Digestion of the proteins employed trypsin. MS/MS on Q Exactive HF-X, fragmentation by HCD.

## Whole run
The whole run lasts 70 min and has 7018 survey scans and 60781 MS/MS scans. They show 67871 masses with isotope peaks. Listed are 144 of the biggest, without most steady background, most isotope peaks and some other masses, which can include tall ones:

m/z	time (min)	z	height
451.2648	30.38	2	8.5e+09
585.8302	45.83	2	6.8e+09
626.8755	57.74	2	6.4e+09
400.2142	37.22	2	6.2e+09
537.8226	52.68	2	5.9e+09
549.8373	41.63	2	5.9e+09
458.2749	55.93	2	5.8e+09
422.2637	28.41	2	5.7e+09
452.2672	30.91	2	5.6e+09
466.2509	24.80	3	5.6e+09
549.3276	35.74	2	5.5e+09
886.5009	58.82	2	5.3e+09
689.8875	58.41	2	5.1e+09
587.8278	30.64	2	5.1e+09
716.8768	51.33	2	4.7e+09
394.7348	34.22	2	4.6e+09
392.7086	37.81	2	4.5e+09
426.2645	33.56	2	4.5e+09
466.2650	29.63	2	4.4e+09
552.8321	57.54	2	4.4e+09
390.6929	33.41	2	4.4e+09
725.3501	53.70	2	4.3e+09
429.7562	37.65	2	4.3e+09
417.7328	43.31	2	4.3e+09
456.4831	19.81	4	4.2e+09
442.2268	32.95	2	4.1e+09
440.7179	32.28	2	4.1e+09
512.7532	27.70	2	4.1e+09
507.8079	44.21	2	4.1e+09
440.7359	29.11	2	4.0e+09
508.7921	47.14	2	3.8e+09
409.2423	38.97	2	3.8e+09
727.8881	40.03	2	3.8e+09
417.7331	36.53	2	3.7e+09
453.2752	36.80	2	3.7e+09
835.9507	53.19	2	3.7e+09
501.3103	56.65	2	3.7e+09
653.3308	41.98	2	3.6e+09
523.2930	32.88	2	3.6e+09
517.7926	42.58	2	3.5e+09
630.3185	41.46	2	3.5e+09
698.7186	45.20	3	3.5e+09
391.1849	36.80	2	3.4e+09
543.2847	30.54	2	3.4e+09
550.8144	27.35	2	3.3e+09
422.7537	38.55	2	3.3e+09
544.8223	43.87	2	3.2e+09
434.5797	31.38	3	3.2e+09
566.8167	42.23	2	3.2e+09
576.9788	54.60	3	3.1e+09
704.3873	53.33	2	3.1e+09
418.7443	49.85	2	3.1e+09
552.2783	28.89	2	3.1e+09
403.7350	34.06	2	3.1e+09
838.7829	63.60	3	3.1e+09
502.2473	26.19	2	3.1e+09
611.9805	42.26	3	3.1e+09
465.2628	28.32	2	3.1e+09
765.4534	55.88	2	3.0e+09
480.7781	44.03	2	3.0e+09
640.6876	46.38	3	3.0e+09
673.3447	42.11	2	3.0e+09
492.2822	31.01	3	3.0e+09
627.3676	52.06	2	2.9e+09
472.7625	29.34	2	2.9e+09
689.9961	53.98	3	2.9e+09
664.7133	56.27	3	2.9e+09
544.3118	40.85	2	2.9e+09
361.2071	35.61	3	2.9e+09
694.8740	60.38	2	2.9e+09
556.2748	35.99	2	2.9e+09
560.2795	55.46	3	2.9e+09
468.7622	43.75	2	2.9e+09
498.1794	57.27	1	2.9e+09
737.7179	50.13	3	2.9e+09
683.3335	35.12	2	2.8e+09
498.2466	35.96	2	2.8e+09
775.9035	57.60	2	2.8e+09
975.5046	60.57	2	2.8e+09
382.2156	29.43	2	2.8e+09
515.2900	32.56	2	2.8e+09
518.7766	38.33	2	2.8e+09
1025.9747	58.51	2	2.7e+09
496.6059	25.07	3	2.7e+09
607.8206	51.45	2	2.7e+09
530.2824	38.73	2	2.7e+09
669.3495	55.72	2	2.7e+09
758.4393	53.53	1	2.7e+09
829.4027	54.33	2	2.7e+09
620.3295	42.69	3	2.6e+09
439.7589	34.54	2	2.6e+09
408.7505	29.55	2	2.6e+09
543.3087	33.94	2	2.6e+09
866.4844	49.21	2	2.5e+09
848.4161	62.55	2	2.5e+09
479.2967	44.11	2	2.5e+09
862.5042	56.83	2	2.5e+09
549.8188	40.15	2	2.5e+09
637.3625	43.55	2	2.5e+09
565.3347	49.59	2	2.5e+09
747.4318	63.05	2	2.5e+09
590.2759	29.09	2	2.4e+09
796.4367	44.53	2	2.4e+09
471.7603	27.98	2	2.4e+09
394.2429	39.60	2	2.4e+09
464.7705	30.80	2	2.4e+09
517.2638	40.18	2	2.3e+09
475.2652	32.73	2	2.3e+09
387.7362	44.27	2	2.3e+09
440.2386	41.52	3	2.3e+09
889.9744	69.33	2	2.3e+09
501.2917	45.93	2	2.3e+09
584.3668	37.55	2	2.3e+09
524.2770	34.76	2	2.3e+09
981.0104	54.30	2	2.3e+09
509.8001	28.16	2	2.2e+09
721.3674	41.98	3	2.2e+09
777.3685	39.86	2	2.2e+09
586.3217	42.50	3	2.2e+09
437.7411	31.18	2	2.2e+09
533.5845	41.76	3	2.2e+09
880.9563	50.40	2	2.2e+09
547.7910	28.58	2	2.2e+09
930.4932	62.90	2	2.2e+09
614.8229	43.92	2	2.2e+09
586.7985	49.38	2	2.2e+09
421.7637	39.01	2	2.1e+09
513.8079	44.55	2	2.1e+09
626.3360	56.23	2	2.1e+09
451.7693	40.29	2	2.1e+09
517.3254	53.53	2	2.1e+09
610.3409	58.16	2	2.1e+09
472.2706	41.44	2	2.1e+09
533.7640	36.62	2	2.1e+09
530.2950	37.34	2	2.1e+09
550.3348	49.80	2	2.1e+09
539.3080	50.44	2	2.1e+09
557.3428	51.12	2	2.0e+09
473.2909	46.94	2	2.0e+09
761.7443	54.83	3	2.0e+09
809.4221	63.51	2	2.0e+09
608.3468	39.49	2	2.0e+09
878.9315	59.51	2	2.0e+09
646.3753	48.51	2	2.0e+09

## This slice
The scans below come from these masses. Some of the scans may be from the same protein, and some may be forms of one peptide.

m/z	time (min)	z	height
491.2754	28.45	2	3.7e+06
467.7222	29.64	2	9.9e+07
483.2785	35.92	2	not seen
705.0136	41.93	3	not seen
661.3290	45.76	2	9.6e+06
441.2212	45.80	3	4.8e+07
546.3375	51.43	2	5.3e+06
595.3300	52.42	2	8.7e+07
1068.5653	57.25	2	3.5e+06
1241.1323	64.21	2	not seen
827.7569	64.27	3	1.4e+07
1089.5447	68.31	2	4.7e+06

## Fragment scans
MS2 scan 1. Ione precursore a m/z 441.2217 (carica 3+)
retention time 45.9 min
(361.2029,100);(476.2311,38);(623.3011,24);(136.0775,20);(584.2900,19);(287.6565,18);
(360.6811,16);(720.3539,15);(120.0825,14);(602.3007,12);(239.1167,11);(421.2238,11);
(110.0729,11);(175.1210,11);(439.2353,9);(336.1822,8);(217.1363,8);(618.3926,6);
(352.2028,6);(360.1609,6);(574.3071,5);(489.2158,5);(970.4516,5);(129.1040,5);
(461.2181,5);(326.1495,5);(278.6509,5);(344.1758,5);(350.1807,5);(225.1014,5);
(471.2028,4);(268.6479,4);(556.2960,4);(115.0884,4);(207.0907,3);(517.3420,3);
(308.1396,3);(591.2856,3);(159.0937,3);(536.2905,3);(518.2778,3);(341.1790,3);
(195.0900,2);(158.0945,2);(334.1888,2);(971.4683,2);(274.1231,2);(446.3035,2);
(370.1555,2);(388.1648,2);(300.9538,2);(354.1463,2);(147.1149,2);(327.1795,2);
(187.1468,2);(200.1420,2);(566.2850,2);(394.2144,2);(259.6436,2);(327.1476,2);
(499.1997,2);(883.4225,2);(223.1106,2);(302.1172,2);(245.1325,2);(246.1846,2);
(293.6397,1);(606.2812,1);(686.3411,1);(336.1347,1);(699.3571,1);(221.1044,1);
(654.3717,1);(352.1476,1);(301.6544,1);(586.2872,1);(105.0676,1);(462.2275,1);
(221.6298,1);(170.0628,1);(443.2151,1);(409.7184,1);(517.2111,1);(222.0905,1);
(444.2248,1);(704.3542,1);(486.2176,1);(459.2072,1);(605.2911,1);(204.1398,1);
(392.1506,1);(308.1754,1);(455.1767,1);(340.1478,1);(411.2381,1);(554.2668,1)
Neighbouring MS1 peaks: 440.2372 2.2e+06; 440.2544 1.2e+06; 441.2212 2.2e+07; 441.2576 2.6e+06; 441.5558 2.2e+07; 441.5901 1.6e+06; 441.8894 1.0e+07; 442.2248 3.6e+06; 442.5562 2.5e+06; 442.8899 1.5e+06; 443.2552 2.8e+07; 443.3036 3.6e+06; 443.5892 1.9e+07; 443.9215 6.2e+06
Leading candidate: ITHSYPFDWR
P(correct): 99%
Could also be: n/a
Assigned peaks: {"y1 +R": 175.1210, "y2 +W": 361.2029, "y3 +D": 476.2311, "y4 +F": 623.3011, "y5 +P": 720.3539, "y5++": 360.6811, "y6 +Y": 883.4225, "y7 +S": 970.4516, "b3 +ITH": 352.2028, "b4 +S": 439.2353, "b5 +Y": 602.3007, "b5++": 301.6544, "b6 +P": 699.3571, "b6++": 350.1807, "y1-NH3": 158.0945, "y2-NH3": 344.1758, "y3-NH3": 459.2072, "y4-H2O": 605.2911, "b3-H2O": 334.1888, "b4-H2O": 421.2238, "b5-H2O": 584.2900, "b6-H2O++": 341.1790, "a2": 187.1468, "a4": 411.2381, "a5": 574.3071, "int(HS-H2O)": 207.0907, "int(PF-CO)": 217.1363, "int(TH-H2O)": 221.1044, "int(HS)": 225.1014, "int(TH)": 239.1167, "int(PF)": 245.1325, "int(DW-CO)": 274.1231, "int(DW)": 302.1172, "int(THS-H2O)": 308.1396, "int(THS)": 326.1495, "int(PFD)": 360.1609, "int(HSY-H2O)": 370.1555, "int(HSY)": 388.1648, "int(THSY)": 489.2158, "immonium H": 110.0729, "immonium F": 120.0825, "immonium Y": 136.0775, "immonium W": 159.0937}

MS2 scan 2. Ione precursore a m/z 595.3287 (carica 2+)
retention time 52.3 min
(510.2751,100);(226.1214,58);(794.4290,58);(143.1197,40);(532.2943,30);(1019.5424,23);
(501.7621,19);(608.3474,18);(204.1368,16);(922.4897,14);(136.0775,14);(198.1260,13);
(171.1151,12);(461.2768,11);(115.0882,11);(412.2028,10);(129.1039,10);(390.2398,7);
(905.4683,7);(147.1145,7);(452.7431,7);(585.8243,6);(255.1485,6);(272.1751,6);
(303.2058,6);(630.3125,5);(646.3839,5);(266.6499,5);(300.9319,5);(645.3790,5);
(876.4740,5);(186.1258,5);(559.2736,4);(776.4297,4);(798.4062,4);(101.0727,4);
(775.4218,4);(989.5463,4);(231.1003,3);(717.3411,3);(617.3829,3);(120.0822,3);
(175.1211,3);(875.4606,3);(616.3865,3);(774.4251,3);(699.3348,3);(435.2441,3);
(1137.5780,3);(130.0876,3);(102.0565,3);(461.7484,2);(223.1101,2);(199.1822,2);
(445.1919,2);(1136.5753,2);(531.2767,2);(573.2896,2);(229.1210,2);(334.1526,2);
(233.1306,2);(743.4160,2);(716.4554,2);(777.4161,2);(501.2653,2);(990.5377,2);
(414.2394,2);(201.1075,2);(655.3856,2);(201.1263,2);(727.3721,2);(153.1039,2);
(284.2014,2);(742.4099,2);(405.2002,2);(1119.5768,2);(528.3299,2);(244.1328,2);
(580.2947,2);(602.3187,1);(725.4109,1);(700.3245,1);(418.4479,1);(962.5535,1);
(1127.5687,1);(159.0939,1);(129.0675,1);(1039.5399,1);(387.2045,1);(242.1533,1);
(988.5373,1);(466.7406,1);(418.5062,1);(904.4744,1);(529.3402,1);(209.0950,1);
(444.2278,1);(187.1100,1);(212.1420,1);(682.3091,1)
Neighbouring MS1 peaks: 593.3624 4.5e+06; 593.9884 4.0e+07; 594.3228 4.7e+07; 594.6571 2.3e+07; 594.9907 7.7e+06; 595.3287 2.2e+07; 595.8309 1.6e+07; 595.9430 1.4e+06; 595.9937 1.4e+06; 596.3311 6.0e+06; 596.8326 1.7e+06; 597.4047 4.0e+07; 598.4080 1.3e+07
Leading candidate: AVPQWFASVGK
P(correct): 99%
Could also be: n/a
Assigned peaks: {"y1 +K": 147.1145, "y2 +G": 204.1368, "y3 +V": 303.2058, "y4 +S": 390.2398, "y5 +A": 461.2768, "y6 +F": 608.3474, "y7 +W": 794.4290, "y8 +Q": 922.4897, "y8++": 461.7484, "y9 +P": 1019.5424, "y9++": 510.2751, "b2 +AV": 171.1151, "y1-H2O": 129.1039, "y1-NH3": 130.0876, "y2-H2O": 186.1258, "y2-NH3": 187.1100, "y8-H2O": 904.4744, "y8-NH3": 905.4683, "y8-H2O++": 452.7431, "y9-H2O++": 501.2653, "y9-NH3++": 501.7621, "b2-H2O": 153.1039, "a2": 143.1197, "int(PQ-CO)": 198.1260, "int(PQ)": 226.1214, "int(WFA)": 405.2002, "int(PQW)": 412.2028, "int(PQWF)": 559.2736, "int(PQWFA)": 630.3125, "int(PQWFAS)": 717.3411, "immonium Q": 101.0727, "immonium F": 120.0822, "immonium W": 159.0939}
Looks chimeric with: DKGLLQSYTELPYPR, charge 3, m/z 593.99; its peaks: y1 175.1211, b2 244.1328, y2 272.1751, b4 414.2394, y4 532.2943, y5 645.3790, b6 655.3856, y6 774.4251

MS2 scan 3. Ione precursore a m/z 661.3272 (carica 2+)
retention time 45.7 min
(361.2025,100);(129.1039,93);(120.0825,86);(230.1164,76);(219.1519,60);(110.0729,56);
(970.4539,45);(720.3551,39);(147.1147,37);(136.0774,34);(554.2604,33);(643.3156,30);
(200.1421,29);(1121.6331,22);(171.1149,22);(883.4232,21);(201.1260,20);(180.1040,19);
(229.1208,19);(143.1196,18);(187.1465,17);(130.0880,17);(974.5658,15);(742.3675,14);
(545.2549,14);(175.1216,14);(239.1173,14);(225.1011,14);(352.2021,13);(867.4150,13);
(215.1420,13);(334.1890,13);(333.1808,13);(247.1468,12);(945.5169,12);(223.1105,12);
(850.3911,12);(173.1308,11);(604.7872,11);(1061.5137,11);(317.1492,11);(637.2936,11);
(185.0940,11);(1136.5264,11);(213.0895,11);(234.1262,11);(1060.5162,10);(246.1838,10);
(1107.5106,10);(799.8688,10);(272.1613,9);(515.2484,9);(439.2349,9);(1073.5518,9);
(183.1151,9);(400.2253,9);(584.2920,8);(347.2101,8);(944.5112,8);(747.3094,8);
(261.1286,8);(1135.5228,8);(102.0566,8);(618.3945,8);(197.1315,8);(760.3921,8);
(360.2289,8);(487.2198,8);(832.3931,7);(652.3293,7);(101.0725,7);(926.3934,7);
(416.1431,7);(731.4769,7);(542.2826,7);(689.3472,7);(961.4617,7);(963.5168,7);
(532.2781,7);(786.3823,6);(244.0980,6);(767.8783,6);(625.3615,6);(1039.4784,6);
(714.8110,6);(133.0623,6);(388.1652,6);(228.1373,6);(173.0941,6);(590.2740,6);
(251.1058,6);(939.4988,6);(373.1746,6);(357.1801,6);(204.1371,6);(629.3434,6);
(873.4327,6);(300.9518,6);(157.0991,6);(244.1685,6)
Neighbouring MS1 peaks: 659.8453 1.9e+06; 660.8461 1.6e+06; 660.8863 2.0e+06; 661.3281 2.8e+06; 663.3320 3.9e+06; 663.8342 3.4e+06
Same neutral mass as scan 1, at another charge and at about the same time. Recurring here: scan 1's b3, b4, y1, y2, y5, y6 and y7.
Leading candidate: ITHSYPFDWR
P(correct): 99%
Could also be: n/a
Assigned peaks: {"y1 +R": 175.1216, "y2 +W": 361.2025, "y5 +PFD": 720.3551, "y6 +Y": 883.4232, "y7 +S": 970.4539, "y8 +H": 1107.5106, "y8++": 554.2604, "y9++ +T": 604.7872, "b2 +IT": 215.1420, "b3 +H": 352.2021, "b4 +S": 439.2349, "b8": 961.4617, "y8-H2O++": 545.2549, "b2-H2O": 197.1315, "b3-H2O": 334.1890, "b5-H2O": 584.2920, "a2": 187.1465, "int(HSY)": 388.1652, "immonium H": 110.0729, "immonium F": 120.0825, "immonium Y": 136.0774}
Looks chimeric with: AKFNEITASLVK, charge 2, m/z 660.89; its peaks: y1 147.1147, b2 200.1421, y2 246.1838, b3 347.2101, y7 731.4769, y9 974.5658, y10 1121.6331

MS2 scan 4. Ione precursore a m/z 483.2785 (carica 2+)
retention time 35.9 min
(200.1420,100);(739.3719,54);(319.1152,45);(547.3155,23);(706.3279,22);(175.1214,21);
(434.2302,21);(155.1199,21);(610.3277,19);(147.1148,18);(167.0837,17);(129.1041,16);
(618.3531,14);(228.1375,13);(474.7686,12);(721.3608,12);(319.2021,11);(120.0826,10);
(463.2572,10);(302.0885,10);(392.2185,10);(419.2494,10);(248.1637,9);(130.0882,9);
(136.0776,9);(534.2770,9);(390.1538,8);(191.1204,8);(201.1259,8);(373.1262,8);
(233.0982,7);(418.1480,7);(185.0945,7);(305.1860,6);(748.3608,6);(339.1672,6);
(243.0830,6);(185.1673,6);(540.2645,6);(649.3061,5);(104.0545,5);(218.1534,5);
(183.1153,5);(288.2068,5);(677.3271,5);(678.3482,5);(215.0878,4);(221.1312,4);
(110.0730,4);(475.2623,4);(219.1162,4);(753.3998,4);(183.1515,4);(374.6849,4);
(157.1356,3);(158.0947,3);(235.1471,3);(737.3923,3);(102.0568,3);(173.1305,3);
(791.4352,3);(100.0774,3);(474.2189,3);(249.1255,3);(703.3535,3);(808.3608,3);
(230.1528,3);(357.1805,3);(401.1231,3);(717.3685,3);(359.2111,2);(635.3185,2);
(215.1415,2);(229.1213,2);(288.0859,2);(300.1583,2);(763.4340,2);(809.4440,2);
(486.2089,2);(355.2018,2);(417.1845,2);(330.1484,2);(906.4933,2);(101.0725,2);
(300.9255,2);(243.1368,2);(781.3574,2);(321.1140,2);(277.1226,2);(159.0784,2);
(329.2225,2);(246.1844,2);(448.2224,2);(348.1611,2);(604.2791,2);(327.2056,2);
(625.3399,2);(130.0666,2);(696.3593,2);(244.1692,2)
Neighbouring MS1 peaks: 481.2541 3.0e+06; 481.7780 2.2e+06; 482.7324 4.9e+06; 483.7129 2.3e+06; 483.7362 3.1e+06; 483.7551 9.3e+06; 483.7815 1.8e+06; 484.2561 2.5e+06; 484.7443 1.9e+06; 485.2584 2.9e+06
Leading candidate: RLYNMIR
P(correct): 90%
Could also be: n/a
Assigned peaks: {"y1 +R": 175.1214, "y2 +I": 288.2068, "y3 +M": 419.2494, "y5 +YN": 696.3593, "y6 +L": 809.4440, "b5": 678.3482, "b6 +I": 791.4352, "y1-NH3": 158.0947, "a6": 763.4340, "precursor-NH3++": 474.7686, "immonium M": 104.0545, "immonium Y": 136.0776}

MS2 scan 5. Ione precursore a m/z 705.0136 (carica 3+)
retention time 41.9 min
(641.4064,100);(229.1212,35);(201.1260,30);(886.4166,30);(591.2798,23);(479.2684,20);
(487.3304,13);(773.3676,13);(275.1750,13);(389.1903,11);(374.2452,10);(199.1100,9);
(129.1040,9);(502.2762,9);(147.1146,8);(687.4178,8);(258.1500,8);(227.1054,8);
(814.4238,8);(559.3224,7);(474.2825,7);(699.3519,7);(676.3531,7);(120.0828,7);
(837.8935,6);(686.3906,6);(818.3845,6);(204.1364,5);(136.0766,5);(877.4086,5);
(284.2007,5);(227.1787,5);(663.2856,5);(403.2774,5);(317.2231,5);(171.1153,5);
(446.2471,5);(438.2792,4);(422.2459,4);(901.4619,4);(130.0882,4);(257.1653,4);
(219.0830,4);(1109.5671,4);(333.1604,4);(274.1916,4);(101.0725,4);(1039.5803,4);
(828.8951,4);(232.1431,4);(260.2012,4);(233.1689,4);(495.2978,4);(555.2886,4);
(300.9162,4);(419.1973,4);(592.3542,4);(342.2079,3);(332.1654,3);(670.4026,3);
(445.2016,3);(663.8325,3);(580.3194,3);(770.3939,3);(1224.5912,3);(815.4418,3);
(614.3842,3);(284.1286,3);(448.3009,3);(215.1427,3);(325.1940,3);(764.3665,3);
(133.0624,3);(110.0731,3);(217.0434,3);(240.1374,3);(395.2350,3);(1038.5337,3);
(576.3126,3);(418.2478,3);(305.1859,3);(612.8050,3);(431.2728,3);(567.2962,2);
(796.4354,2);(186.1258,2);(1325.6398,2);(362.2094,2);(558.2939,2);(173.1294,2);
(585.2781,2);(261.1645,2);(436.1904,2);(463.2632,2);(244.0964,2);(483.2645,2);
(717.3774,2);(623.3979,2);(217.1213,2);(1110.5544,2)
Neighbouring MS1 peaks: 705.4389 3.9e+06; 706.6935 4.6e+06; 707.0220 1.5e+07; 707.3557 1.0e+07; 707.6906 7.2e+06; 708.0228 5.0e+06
Leading candidate: DLLPEGYTNAHSPHGEFTK
P(correct): 98%
Could also be: n/a
Assigned peaks: {"y1 +K": 147.1146, "y3 +FT": 395.2350, "y10": 1110.5544, "y11 +N": 1224.5912, "y11++": 612.8050, "y12 +T": 1325.6398, "y14++ +GY": 773.3676, "y15++ +E": 837.8935, "y16++ +P": 886.4166, "y16+++": 591.2798, "b2 +DL": 229.1212, "b3 +L": 342.2079, "y1-H2O": 129.1040, "y1-NH3": 130.0882, "y14-H2O++": 764.3665, "y16-H2O++": 877.4086, "a2": 201.1260, "int(PEG)": 284.1286, "int(GYTN)": 436.1904, "immonium H": 110.0731, "immonium F": 120.0828, "immonium Y": 136.0766}

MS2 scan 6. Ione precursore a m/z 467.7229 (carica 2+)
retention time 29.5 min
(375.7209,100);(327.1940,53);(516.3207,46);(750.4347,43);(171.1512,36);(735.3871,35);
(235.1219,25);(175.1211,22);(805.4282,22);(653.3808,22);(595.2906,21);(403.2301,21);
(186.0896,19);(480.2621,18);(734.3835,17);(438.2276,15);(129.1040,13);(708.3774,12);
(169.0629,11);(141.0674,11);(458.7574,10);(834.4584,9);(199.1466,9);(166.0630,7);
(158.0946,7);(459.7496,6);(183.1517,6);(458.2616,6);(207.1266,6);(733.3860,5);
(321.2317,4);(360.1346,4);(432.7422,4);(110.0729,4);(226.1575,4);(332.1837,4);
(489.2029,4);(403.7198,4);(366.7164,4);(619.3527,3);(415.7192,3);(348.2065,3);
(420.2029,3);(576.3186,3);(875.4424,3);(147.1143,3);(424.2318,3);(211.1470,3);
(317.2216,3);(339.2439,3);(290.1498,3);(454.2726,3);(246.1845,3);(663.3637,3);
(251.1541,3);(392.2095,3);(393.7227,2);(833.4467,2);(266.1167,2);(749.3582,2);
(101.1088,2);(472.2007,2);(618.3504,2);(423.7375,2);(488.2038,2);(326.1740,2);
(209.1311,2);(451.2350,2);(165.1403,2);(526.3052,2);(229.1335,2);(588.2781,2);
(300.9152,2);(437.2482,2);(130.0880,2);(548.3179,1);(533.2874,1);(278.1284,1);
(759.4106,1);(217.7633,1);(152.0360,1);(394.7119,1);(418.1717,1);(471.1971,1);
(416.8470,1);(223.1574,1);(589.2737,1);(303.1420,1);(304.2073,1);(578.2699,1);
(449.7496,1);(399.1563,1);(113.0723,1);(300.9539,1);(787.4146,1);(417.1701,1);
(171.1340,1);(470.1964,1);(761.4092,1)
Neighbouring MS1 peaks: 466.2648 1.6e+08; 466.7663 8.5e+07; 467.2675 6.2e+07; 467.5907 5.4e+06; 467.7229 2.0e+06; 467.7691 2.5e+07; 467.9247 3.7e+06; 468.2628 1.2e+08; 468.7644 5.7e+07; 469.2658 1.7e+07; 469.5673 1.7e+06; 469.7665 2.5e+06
Leading candidate: no reliable match

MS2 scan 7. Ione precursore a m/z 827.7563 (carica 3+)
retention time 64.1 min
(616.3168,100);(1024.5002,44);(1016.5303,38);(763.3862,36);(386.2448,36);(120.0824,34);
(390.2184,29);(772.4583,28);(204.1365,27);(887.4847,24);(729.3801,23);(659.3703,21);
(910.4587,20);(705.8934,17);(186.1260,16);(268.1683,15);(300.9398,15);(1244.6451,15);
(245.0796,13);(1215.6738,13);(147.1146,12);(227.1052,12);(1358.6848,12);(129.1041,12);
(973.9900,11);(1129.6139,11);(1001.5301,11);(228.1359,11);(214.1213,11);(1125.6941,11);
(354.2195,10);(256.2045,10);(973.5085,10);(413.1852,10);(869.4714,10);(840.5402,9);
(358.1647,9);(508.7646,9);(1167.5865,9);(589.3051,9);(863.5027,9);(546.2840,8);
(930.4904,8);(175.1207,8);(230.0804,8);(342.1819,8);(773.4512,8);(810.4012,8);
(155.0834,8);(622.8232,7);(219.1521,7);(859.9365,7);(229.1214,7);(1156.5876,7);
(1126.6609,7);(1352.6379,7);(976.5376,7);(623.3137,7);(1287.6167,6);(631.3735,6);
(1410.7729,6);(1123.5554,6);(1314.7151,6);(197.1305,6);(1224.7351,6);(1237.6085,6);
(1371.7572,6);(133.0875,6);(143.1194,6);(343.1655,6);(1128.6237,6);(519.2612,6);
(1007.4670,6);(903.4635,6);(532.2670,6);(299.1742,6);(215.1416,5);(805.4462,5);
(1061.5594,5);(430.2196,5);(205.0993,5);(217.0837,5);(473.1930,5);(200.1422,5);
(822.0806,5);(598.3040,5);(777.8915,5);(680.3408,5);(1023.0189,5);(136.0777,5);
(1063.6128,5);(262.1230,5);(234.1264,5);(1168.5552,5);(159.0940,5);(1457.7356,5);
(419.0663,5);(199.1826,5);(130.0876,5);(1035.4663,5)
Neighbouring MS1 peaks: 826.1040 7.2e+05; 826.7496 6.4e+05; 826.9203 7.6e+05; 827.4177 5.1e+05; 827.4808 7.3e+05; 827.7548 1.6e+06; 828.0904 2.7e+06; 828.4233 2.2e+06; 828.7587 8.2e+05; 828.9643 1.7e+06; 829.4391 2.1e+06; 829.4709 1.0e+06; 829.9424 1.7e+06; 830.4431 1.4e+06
Leading candidate: FRQNILDELDNVNFFPEWGK
P(correct): 99%
Could also be: n/a
Assigned peaks: {"y1 +K": 147.1146, "y2 +G": 204.1365, "y3 +W": 390.2184, "y4 +E": 519.2612, "y5 +P": 616.3168, "y6 +F": 763.3862, "y7 +F": 910.4587, "y8 +N": 1024.5002, "y10 +NV": 1237.6085, "y11 +D": 1352.6379, "y19++": 1167.5865, "b4": 546.2840, "b5 +I": 659.3703, "b6 +L": 772.4583, "b7 +D": 887.4847, "b8 +E": 1016.5303, "b8++": 508.7646, "b9 +L": 1129.6139, "b10 +D": 1244.6451, "b10++": 622.8232, "b11 +N": 1358.6848, "b12++ +V": 729.3801, "b14++ +NF": 859.9365, "y1-H2O": 129.1041, "y1-NH3": 130.0876, "y2-H2O": 186.1260, "y5-H2O": 598.3040, "y8-NH3": 1007.4670, "b7-H2O": 869.4714, "b13-NH3++": 777.8915, "a5": 631.3735, "precursor-NH3+++": 822.0806, "int(NI-CO)": 200.1422, "int(NV)": 214.1213, "int(DE-CO)": 217.0837, "int(PE)": 227.1052, "int(NI)": 228.1359, "int(LD)": 229.1214, "int(DN)": 230.0804, "int(NF-CO)": 234.1264, "int(DE)": 245.0796, "int(NF)": 262.1230, "int(LDN)": 343.1655, "int(LDE)": 358.1647, "int(PEW)": 413.1852, "int(DELD)": 473.1930, "immonium F": 120.0824, "immonium W": 159.0940}

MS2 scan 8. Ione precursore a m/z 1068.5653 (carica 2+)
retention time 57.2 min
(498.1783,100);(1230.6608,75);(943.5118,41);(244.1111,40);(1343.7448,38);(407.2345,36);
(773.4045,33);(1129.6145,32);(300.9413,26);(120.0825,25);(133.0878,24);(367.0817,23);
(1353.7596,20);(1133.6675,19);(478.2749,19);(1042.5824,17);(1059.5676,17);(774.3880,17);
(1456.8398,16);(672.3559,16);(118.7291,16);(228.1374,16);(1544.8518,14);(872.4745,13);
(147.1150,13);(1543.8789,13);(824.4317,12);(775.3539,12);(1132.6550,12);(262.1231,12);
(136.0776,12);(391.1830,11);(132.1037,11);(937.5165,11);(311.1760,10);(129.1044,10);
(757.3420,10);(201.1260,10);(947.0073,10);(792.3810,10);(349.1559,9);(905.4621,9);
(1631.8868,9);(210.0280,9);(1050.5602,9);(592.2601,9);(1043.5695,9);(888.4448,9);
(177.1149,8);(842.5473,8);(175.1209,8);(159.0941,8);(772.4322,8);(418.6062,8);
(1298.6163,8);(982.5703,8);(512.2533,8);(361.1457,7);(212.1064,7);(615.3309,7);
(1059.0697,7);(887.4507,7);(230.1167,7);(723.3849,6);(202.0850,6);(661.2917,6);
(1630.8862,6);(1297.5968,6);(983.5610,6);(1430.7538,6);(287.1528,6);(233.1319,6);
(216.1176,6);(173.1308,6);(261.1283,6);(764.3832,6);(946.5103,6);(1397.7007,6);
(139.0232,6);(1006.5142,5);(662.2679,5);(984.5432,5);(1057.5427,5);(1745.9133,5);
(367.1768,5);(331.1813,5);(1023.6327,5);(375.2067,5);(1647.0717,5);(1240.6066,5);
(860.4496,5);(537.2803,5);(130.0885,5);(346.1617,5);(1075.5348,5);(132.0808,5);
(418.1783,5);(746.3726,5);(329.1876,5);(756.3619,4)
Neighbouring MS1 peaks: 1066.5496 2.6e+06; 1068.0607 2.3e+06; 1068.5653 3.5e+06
Leading candidate: GWFNSSLITSVAVTGHAPYK as its M+1 isotope
P(correct): 99%
Could also be: n/a
Assigned peaks: {"y1 +K": 147.1150, "y3 +PY": 407.2345, "y4 +A": 478.2749, "y5 +H": 615.3309, "y6 +G": 672.3559, "y7 +T": 773.4045, "y8 +V": 872.4745, "y9 +A": 943.5118, "y10 +V": 1042.5824, "y11 +S": 1129.6145, "y12 +T": 1230.6608, "y13 +I": 1343.7448, "y14 +L": 1456.8398, "y15 +S": 1543.8789, "y15++": 772.4322, "y16 +S": 1630.8862, "y18++ +FN": 946.5103, "b2 +GW": 244.1111, "b3 +F": 391.1830, "b5 +NS": 592.2601, "b7 +SL": 792.3810, "b8 +I": 905.4621, "b9 +T": 1006.5142, "y1-H2O": 129.1044, "y1-NH3": 130.0885, "y18-H2O++": 937.5165, "b6-NH3": 662.2679, "b7-NH3": 775.3539, "b8-H2O": 887.4507, "b8-NH3": 888.4448, "b10-H2O": 1075.5348, "a2": 216.1176, "a7": 764.3832, "precursor-H2O++": 1059.0697, "int(SL-CO)": 173.1308, "int(SL)": 201.1260, "int(NS)": 202.0850, "int(PY-CO)": 233.1319, "int(PY)": 261.1283, "int(FN)": 262.1231, "int(AVTG)": 329.1876, "int(FNS)": 349.1559, "int(TGHA)": 367.1768, "immonium F": 120.0825, "immonium Y": 136.0776, "immonium W": 159.0941, "y18++ M+1": 947.0073, "precursor-H2O++ M+1": 1059.5676, "y16 M+1": 1631.8868}

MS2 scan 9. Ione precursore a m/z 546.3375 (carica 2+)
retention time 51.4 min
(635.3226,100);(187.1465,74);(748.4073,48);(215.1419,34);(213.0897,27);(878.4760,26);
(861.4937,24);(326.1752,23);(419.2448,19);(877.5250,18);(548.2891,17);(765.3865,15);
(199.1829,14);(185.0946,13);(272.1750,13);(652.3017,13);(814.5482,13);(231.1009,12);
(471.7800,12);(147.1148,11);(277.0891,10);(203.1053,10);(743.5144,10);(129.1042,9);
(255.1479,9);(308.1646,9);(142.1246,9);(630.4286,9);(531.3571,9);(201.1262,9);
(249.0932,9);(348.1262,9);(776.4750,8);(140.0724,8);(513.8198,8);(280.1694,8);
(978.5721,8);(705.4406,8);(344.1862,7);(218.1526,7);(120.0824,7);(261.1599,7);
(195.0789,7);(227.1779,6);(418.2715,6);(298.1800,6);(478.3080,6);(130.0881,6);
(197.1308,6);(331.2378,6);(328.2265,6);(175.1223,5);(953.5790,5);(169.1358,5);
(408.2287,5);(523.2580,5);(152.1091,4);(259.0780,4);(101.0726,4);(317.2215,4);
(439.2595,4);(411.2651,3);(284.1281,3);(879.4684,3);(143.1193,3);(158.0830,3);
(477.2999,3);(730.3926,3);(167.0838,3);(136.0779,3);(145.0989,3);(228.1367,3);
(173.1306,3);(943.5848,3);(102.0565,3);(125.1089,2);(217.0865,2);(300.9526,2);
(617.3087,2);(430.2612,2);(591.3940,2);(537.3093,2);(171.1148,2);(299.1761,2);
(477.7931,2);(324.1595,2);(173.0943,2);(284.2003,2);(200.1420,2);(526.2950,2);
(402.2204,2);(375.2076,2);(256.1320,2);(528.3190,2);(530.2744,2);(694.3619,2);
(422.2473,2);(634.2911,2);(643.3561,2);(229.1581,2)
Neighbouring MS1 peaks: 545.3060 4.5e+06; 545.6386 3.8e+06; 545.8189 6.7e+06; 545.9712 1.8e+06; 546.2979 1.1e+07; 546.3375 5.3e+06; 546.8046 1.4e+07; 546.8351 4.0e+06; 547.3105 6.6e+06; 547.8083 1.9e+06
Leading candidate: LTTANLFLAK
P(correct): 90%
Could also be: n/a
Assigned peaks: {"y1 +K": 147.1148, "y2 +A": 218.1526, "y3 +L": 331.2378, "y4 +F": 478.3080, "y5 +L": 591.3940, "y6 +N": 705.4406, "y7 +A": 776.4750, "y8 +T": 877.5250, "y9 +T": 978.5721, "b2 +LT": 215.1419, "y1-H2O": 129.1042, "y1-NH3": 130.0881, "y2-H2O": 200.1420, "y2-NH3": 201.1262, "y8-H2O++": 430.2612, "b2-H2O": 197.1308, "b3-H2O": 298.1800, "a2": 187.1465, "int(ANL)": 299.1761, "int(NLF)": 375.2076, "immonium F": 120.0824}
Looks chimeric with: M[+15.9949]EALVLTGIK, charge 2, m/z 545.82; its peaks: b2 277.0891, y3 317.2215, b3 348.1262, y4 418.2715, y5 531.3571, y6 630.4286, y7 743.5144, y8 814.5482

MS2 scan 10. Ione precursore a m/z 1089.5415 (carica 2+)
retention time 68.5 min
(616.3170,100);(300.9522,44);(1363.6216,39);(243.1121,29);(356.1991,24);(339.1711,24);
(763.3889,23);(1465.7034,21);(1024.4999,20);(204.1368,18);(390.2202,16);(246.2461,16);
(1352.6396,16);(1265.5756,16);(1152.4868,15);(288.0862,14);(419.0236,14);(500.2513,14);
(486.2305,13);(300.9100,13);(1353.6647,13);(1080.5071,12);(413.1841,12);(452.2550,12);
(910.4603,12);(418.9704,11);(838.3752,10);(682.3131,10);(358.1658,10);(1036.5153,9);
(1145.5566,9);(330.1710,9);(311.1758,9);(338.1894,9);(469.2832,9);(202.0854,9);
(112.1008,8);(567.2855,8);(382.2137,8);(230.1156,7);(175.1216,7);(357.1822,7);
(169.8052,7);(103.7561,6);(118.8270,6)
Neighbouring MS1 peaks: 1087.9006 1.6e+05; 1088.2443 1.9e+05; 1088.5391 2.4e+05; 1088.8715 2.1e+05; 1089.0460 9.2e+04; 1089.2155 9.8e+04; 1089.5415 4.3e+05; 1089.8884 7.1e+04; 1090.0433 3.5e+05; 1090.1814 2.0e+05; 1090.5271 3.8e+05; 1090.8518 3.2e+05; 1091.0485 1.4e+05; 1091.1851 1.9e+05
Relative to scan 7, the neutral mass is about 303.18 Da lighter. Shared peaks include scan 7's y2, y3, y5, y6, y7, y8 and y11. Moved by the same mass: scan 7's b4 to 243.1121 (b2 here), b5 to 356.1991 (b3 here), b6 to 469.2832 (b4 here).
Leading candidate: QNILDELDNVNFFPEWGK
P(correct): 99%
Could also be: n/a
Assigned peaks: {"y2 +GK": 204.1368, "y3 +W": 390.2202, "y5 +PE": 616.3170, "y6 +F": 763.3889, "y7 +F": 910.4603, "y8 +N": 1024.4999, "y11 +DNV": 1352.6396, "b2 +QN": 243.1121, "b3 +I": 356.1991, "b4 +L": 469.2832, "b3-H2O": 338.1894, "b3-NH3": 339.1711, "b4-NH3": 452.2550, "b5-NH3": 567.2855, "int(LDE)": 358.1658, "int(PEW)": 413.1841}

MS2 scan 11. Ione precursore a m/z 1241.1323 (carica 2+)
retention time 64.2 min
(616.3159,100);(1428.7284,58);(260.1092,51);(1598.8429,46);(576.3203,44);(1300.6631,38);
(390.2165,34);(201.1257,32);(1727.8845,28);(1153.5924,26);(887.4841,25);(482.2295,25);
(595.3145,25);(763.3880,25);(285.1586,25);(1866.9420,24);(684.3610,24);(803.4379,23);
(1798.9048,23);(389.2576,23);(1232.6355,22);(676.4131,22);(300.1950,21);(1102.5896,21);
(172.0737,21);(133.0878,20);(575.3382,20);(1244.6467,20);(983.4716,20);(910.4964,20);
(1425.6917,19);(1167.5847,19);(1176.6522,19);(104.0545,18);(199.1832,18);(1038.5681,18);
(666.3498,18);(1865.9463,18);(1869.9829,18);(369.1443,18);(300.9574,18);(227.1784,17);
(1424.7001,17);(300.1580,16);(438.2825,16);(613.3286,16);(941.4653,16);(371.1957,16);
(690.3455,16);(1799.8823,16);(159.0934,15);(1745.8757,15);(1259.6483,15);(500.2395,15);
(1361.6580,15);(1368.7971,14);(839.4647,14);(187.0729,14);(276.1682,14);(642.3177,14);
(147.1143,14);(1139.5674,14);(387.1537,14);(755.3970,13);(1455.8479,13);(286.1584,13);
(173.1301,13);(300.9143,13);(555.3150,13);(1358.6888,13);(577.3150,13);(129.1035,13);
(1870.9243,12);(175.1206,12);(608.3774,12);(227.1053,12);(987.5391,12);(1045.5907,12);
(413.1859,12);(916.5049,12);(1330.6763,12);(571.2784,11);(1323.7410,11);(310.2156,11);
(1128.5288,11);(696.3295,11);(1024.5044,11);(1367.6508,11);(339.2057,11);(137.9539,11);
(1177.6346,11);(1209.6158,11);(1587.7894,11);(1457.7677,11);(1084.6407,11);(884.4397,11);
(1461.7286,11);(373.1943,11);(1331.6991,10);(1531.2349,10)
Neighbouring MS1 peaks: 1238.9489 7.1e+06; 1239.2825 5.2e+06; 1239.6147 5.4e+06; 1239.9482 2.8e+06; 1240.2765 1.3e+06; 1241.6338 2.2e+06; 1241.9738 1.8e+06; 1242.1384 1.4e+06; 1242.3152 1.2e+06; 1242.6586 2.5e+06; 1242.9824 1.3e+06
Same neutral mass as scan 7, at another charge and at about the same time. Shared peaks include scan 7's b10, b11, y1, y3, y5, y6, y8 and y19++.
Leading candidate: FRQNILDELDNVNFFPEWGK
P(correct): 99%
Could also be: n/a
Assigned peaks: {"y1 +K": 147.1143, "y3 +WG": 390.2165, "y5 +PE": 616.3159, "y6 +F": 763.3880, "y8 +NF": 1024.5044, "y19++": 1167.5847, "b7": 887.4841, "b10 +ELD": 1244.6467, "b11 +N": 1358.6888, "b12 +V": 1457.7677, "b15 +NFF": 1865.9463, "b18++ +PEW": 1139.5674, "y1-H2O": 129.1035, "y3-NH3": 373.1943, "immonium W": 159.0934, "b15 M+1": 1866.9420}
Looks chimeric with: EAGELLAAEGIQFDQAYTSVLTR, charge 2, m/z 1241.63; its peaks: y1 175.1206, y2 276.1682, b4 387.1537, y3 389.2576, b5 500.2395, b6 613.3286, y6 676.4131, b7 684.3610, b10 941.4653, y9 1038.5681, y11 1300.6631, y12 1428.7284, y14 1598.8429, y15 1727.8845

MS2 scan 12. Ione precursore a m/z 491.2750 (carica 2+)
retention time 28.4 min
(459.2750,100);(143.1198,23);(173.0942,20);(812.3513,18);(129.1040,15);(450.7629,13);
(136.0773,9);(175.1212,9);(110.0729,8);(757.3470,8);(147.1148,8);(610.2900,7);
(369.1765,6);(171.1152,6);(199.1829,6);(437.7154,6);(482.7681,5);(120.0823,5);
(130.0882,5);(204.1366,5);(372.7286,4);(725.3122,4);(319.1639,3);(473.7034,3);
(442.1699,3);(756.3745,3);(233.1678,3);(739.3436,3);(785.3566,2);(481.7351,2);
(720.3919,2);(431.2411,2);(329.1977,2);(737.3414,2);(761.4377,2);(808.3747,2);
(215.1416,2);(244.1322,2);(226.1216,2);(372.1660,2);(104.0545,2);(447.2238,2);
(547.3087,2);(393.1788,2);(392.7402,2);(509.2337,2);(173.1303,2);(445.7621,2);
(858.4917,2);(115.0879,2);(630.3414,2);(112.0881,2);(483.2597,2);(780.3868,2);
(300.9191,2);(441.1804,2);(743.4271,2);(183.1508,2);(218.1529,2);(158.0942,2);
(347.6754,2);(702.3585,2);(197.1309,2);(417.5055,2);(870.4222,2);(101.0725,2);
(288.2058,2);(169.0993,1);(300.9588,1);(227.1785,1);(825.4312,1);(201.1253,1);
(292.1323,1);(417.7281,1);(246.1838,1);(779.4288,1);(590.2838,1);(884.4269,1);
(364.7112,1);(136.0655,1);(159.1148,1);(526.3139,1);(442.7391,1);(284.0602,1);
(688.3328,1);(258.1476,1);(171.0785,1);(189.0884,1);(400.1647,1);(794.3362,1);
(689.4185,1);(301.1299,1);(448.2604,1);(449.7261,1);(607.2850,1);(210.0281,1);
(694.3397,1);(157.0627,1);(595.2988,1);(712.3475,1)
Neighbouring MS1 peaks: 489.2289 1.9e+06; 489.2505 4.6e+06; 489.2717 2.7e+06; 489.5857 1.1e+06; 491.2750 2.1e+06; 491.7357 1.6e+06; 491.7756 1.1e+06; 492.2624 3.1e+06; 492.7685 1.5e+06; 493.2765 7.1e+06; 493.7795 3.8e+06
Against scan 4, this peptide measures about 15.99 Da heavier. The peaks in common include that scan's y1 and y2. Shifted by that mass: that scan's b5 to 694.3397, y5 to 712.3475, y6 to 825.4312.
Leading candidate: RLYNM[+15.9949]IR
P(correct): 90%
Could also be: n/a
Assigned peaks: {"y1 +R": 175.1212, "y2 +I": 288.2058, "y5 +YNM[+15.9949]": 712.3475, "y6 +L": 825.4312, "b4": 547.3087, "b5 +M[+15.9949]": 694.3397, "b5++": 347.6754, "y1-NH3": 158.0942, "y6-CH4SO": 761.4377, "b5-CH4SO": 630.3414, "b6-CH4SO": 743.4271, "precursor-CH4SO++": 459.2750, "precursor-NH3++": 482.7681, "immonium M": 104.0545, "immonium R-NH3": 112.0881, "immonium Y": 136.0773}

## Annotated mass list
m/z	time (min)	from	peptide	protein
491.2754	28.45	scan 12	RLYNM[+15.9949]IR	ileS
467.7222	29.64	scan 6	unlabelled	-
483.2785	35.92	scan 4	RLYNMIR	ileS
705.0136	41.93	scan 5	DLLPEGYTNAHSPHGEFTK	ileS
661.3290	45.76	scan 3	ITHSYPFDWR	ileS
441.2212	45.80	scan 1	ITHSYPFDWR	ileS
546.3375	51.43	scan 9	LTTANLFLAK	ileS
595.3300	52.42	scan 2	AVPQWFASVGK	ileS
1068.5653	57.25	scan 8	GWFNSSLITSVAVTGHAPYK as its M+1 isotope	ileS
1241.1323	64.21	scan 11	FRQNILDELDNVNFFPEWGK	ileS
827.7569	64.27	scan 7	FRQNILDELDNVNFFPEWGK	ileS
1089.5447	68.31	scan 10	QNILDELDNVNFFPEWGK	ileS

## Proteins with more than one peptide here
- Scans 1, 2, 3, 4, 5, 7, 8, 9, 10, 11 and 12: 8 peptides of Isoleucine--tRNA ligase (ileS, A0AB35FYW9). These scans cover residues 380-389, 392-401, 410-440, 442-448, 504-522 and 563-582 of its 930 residues.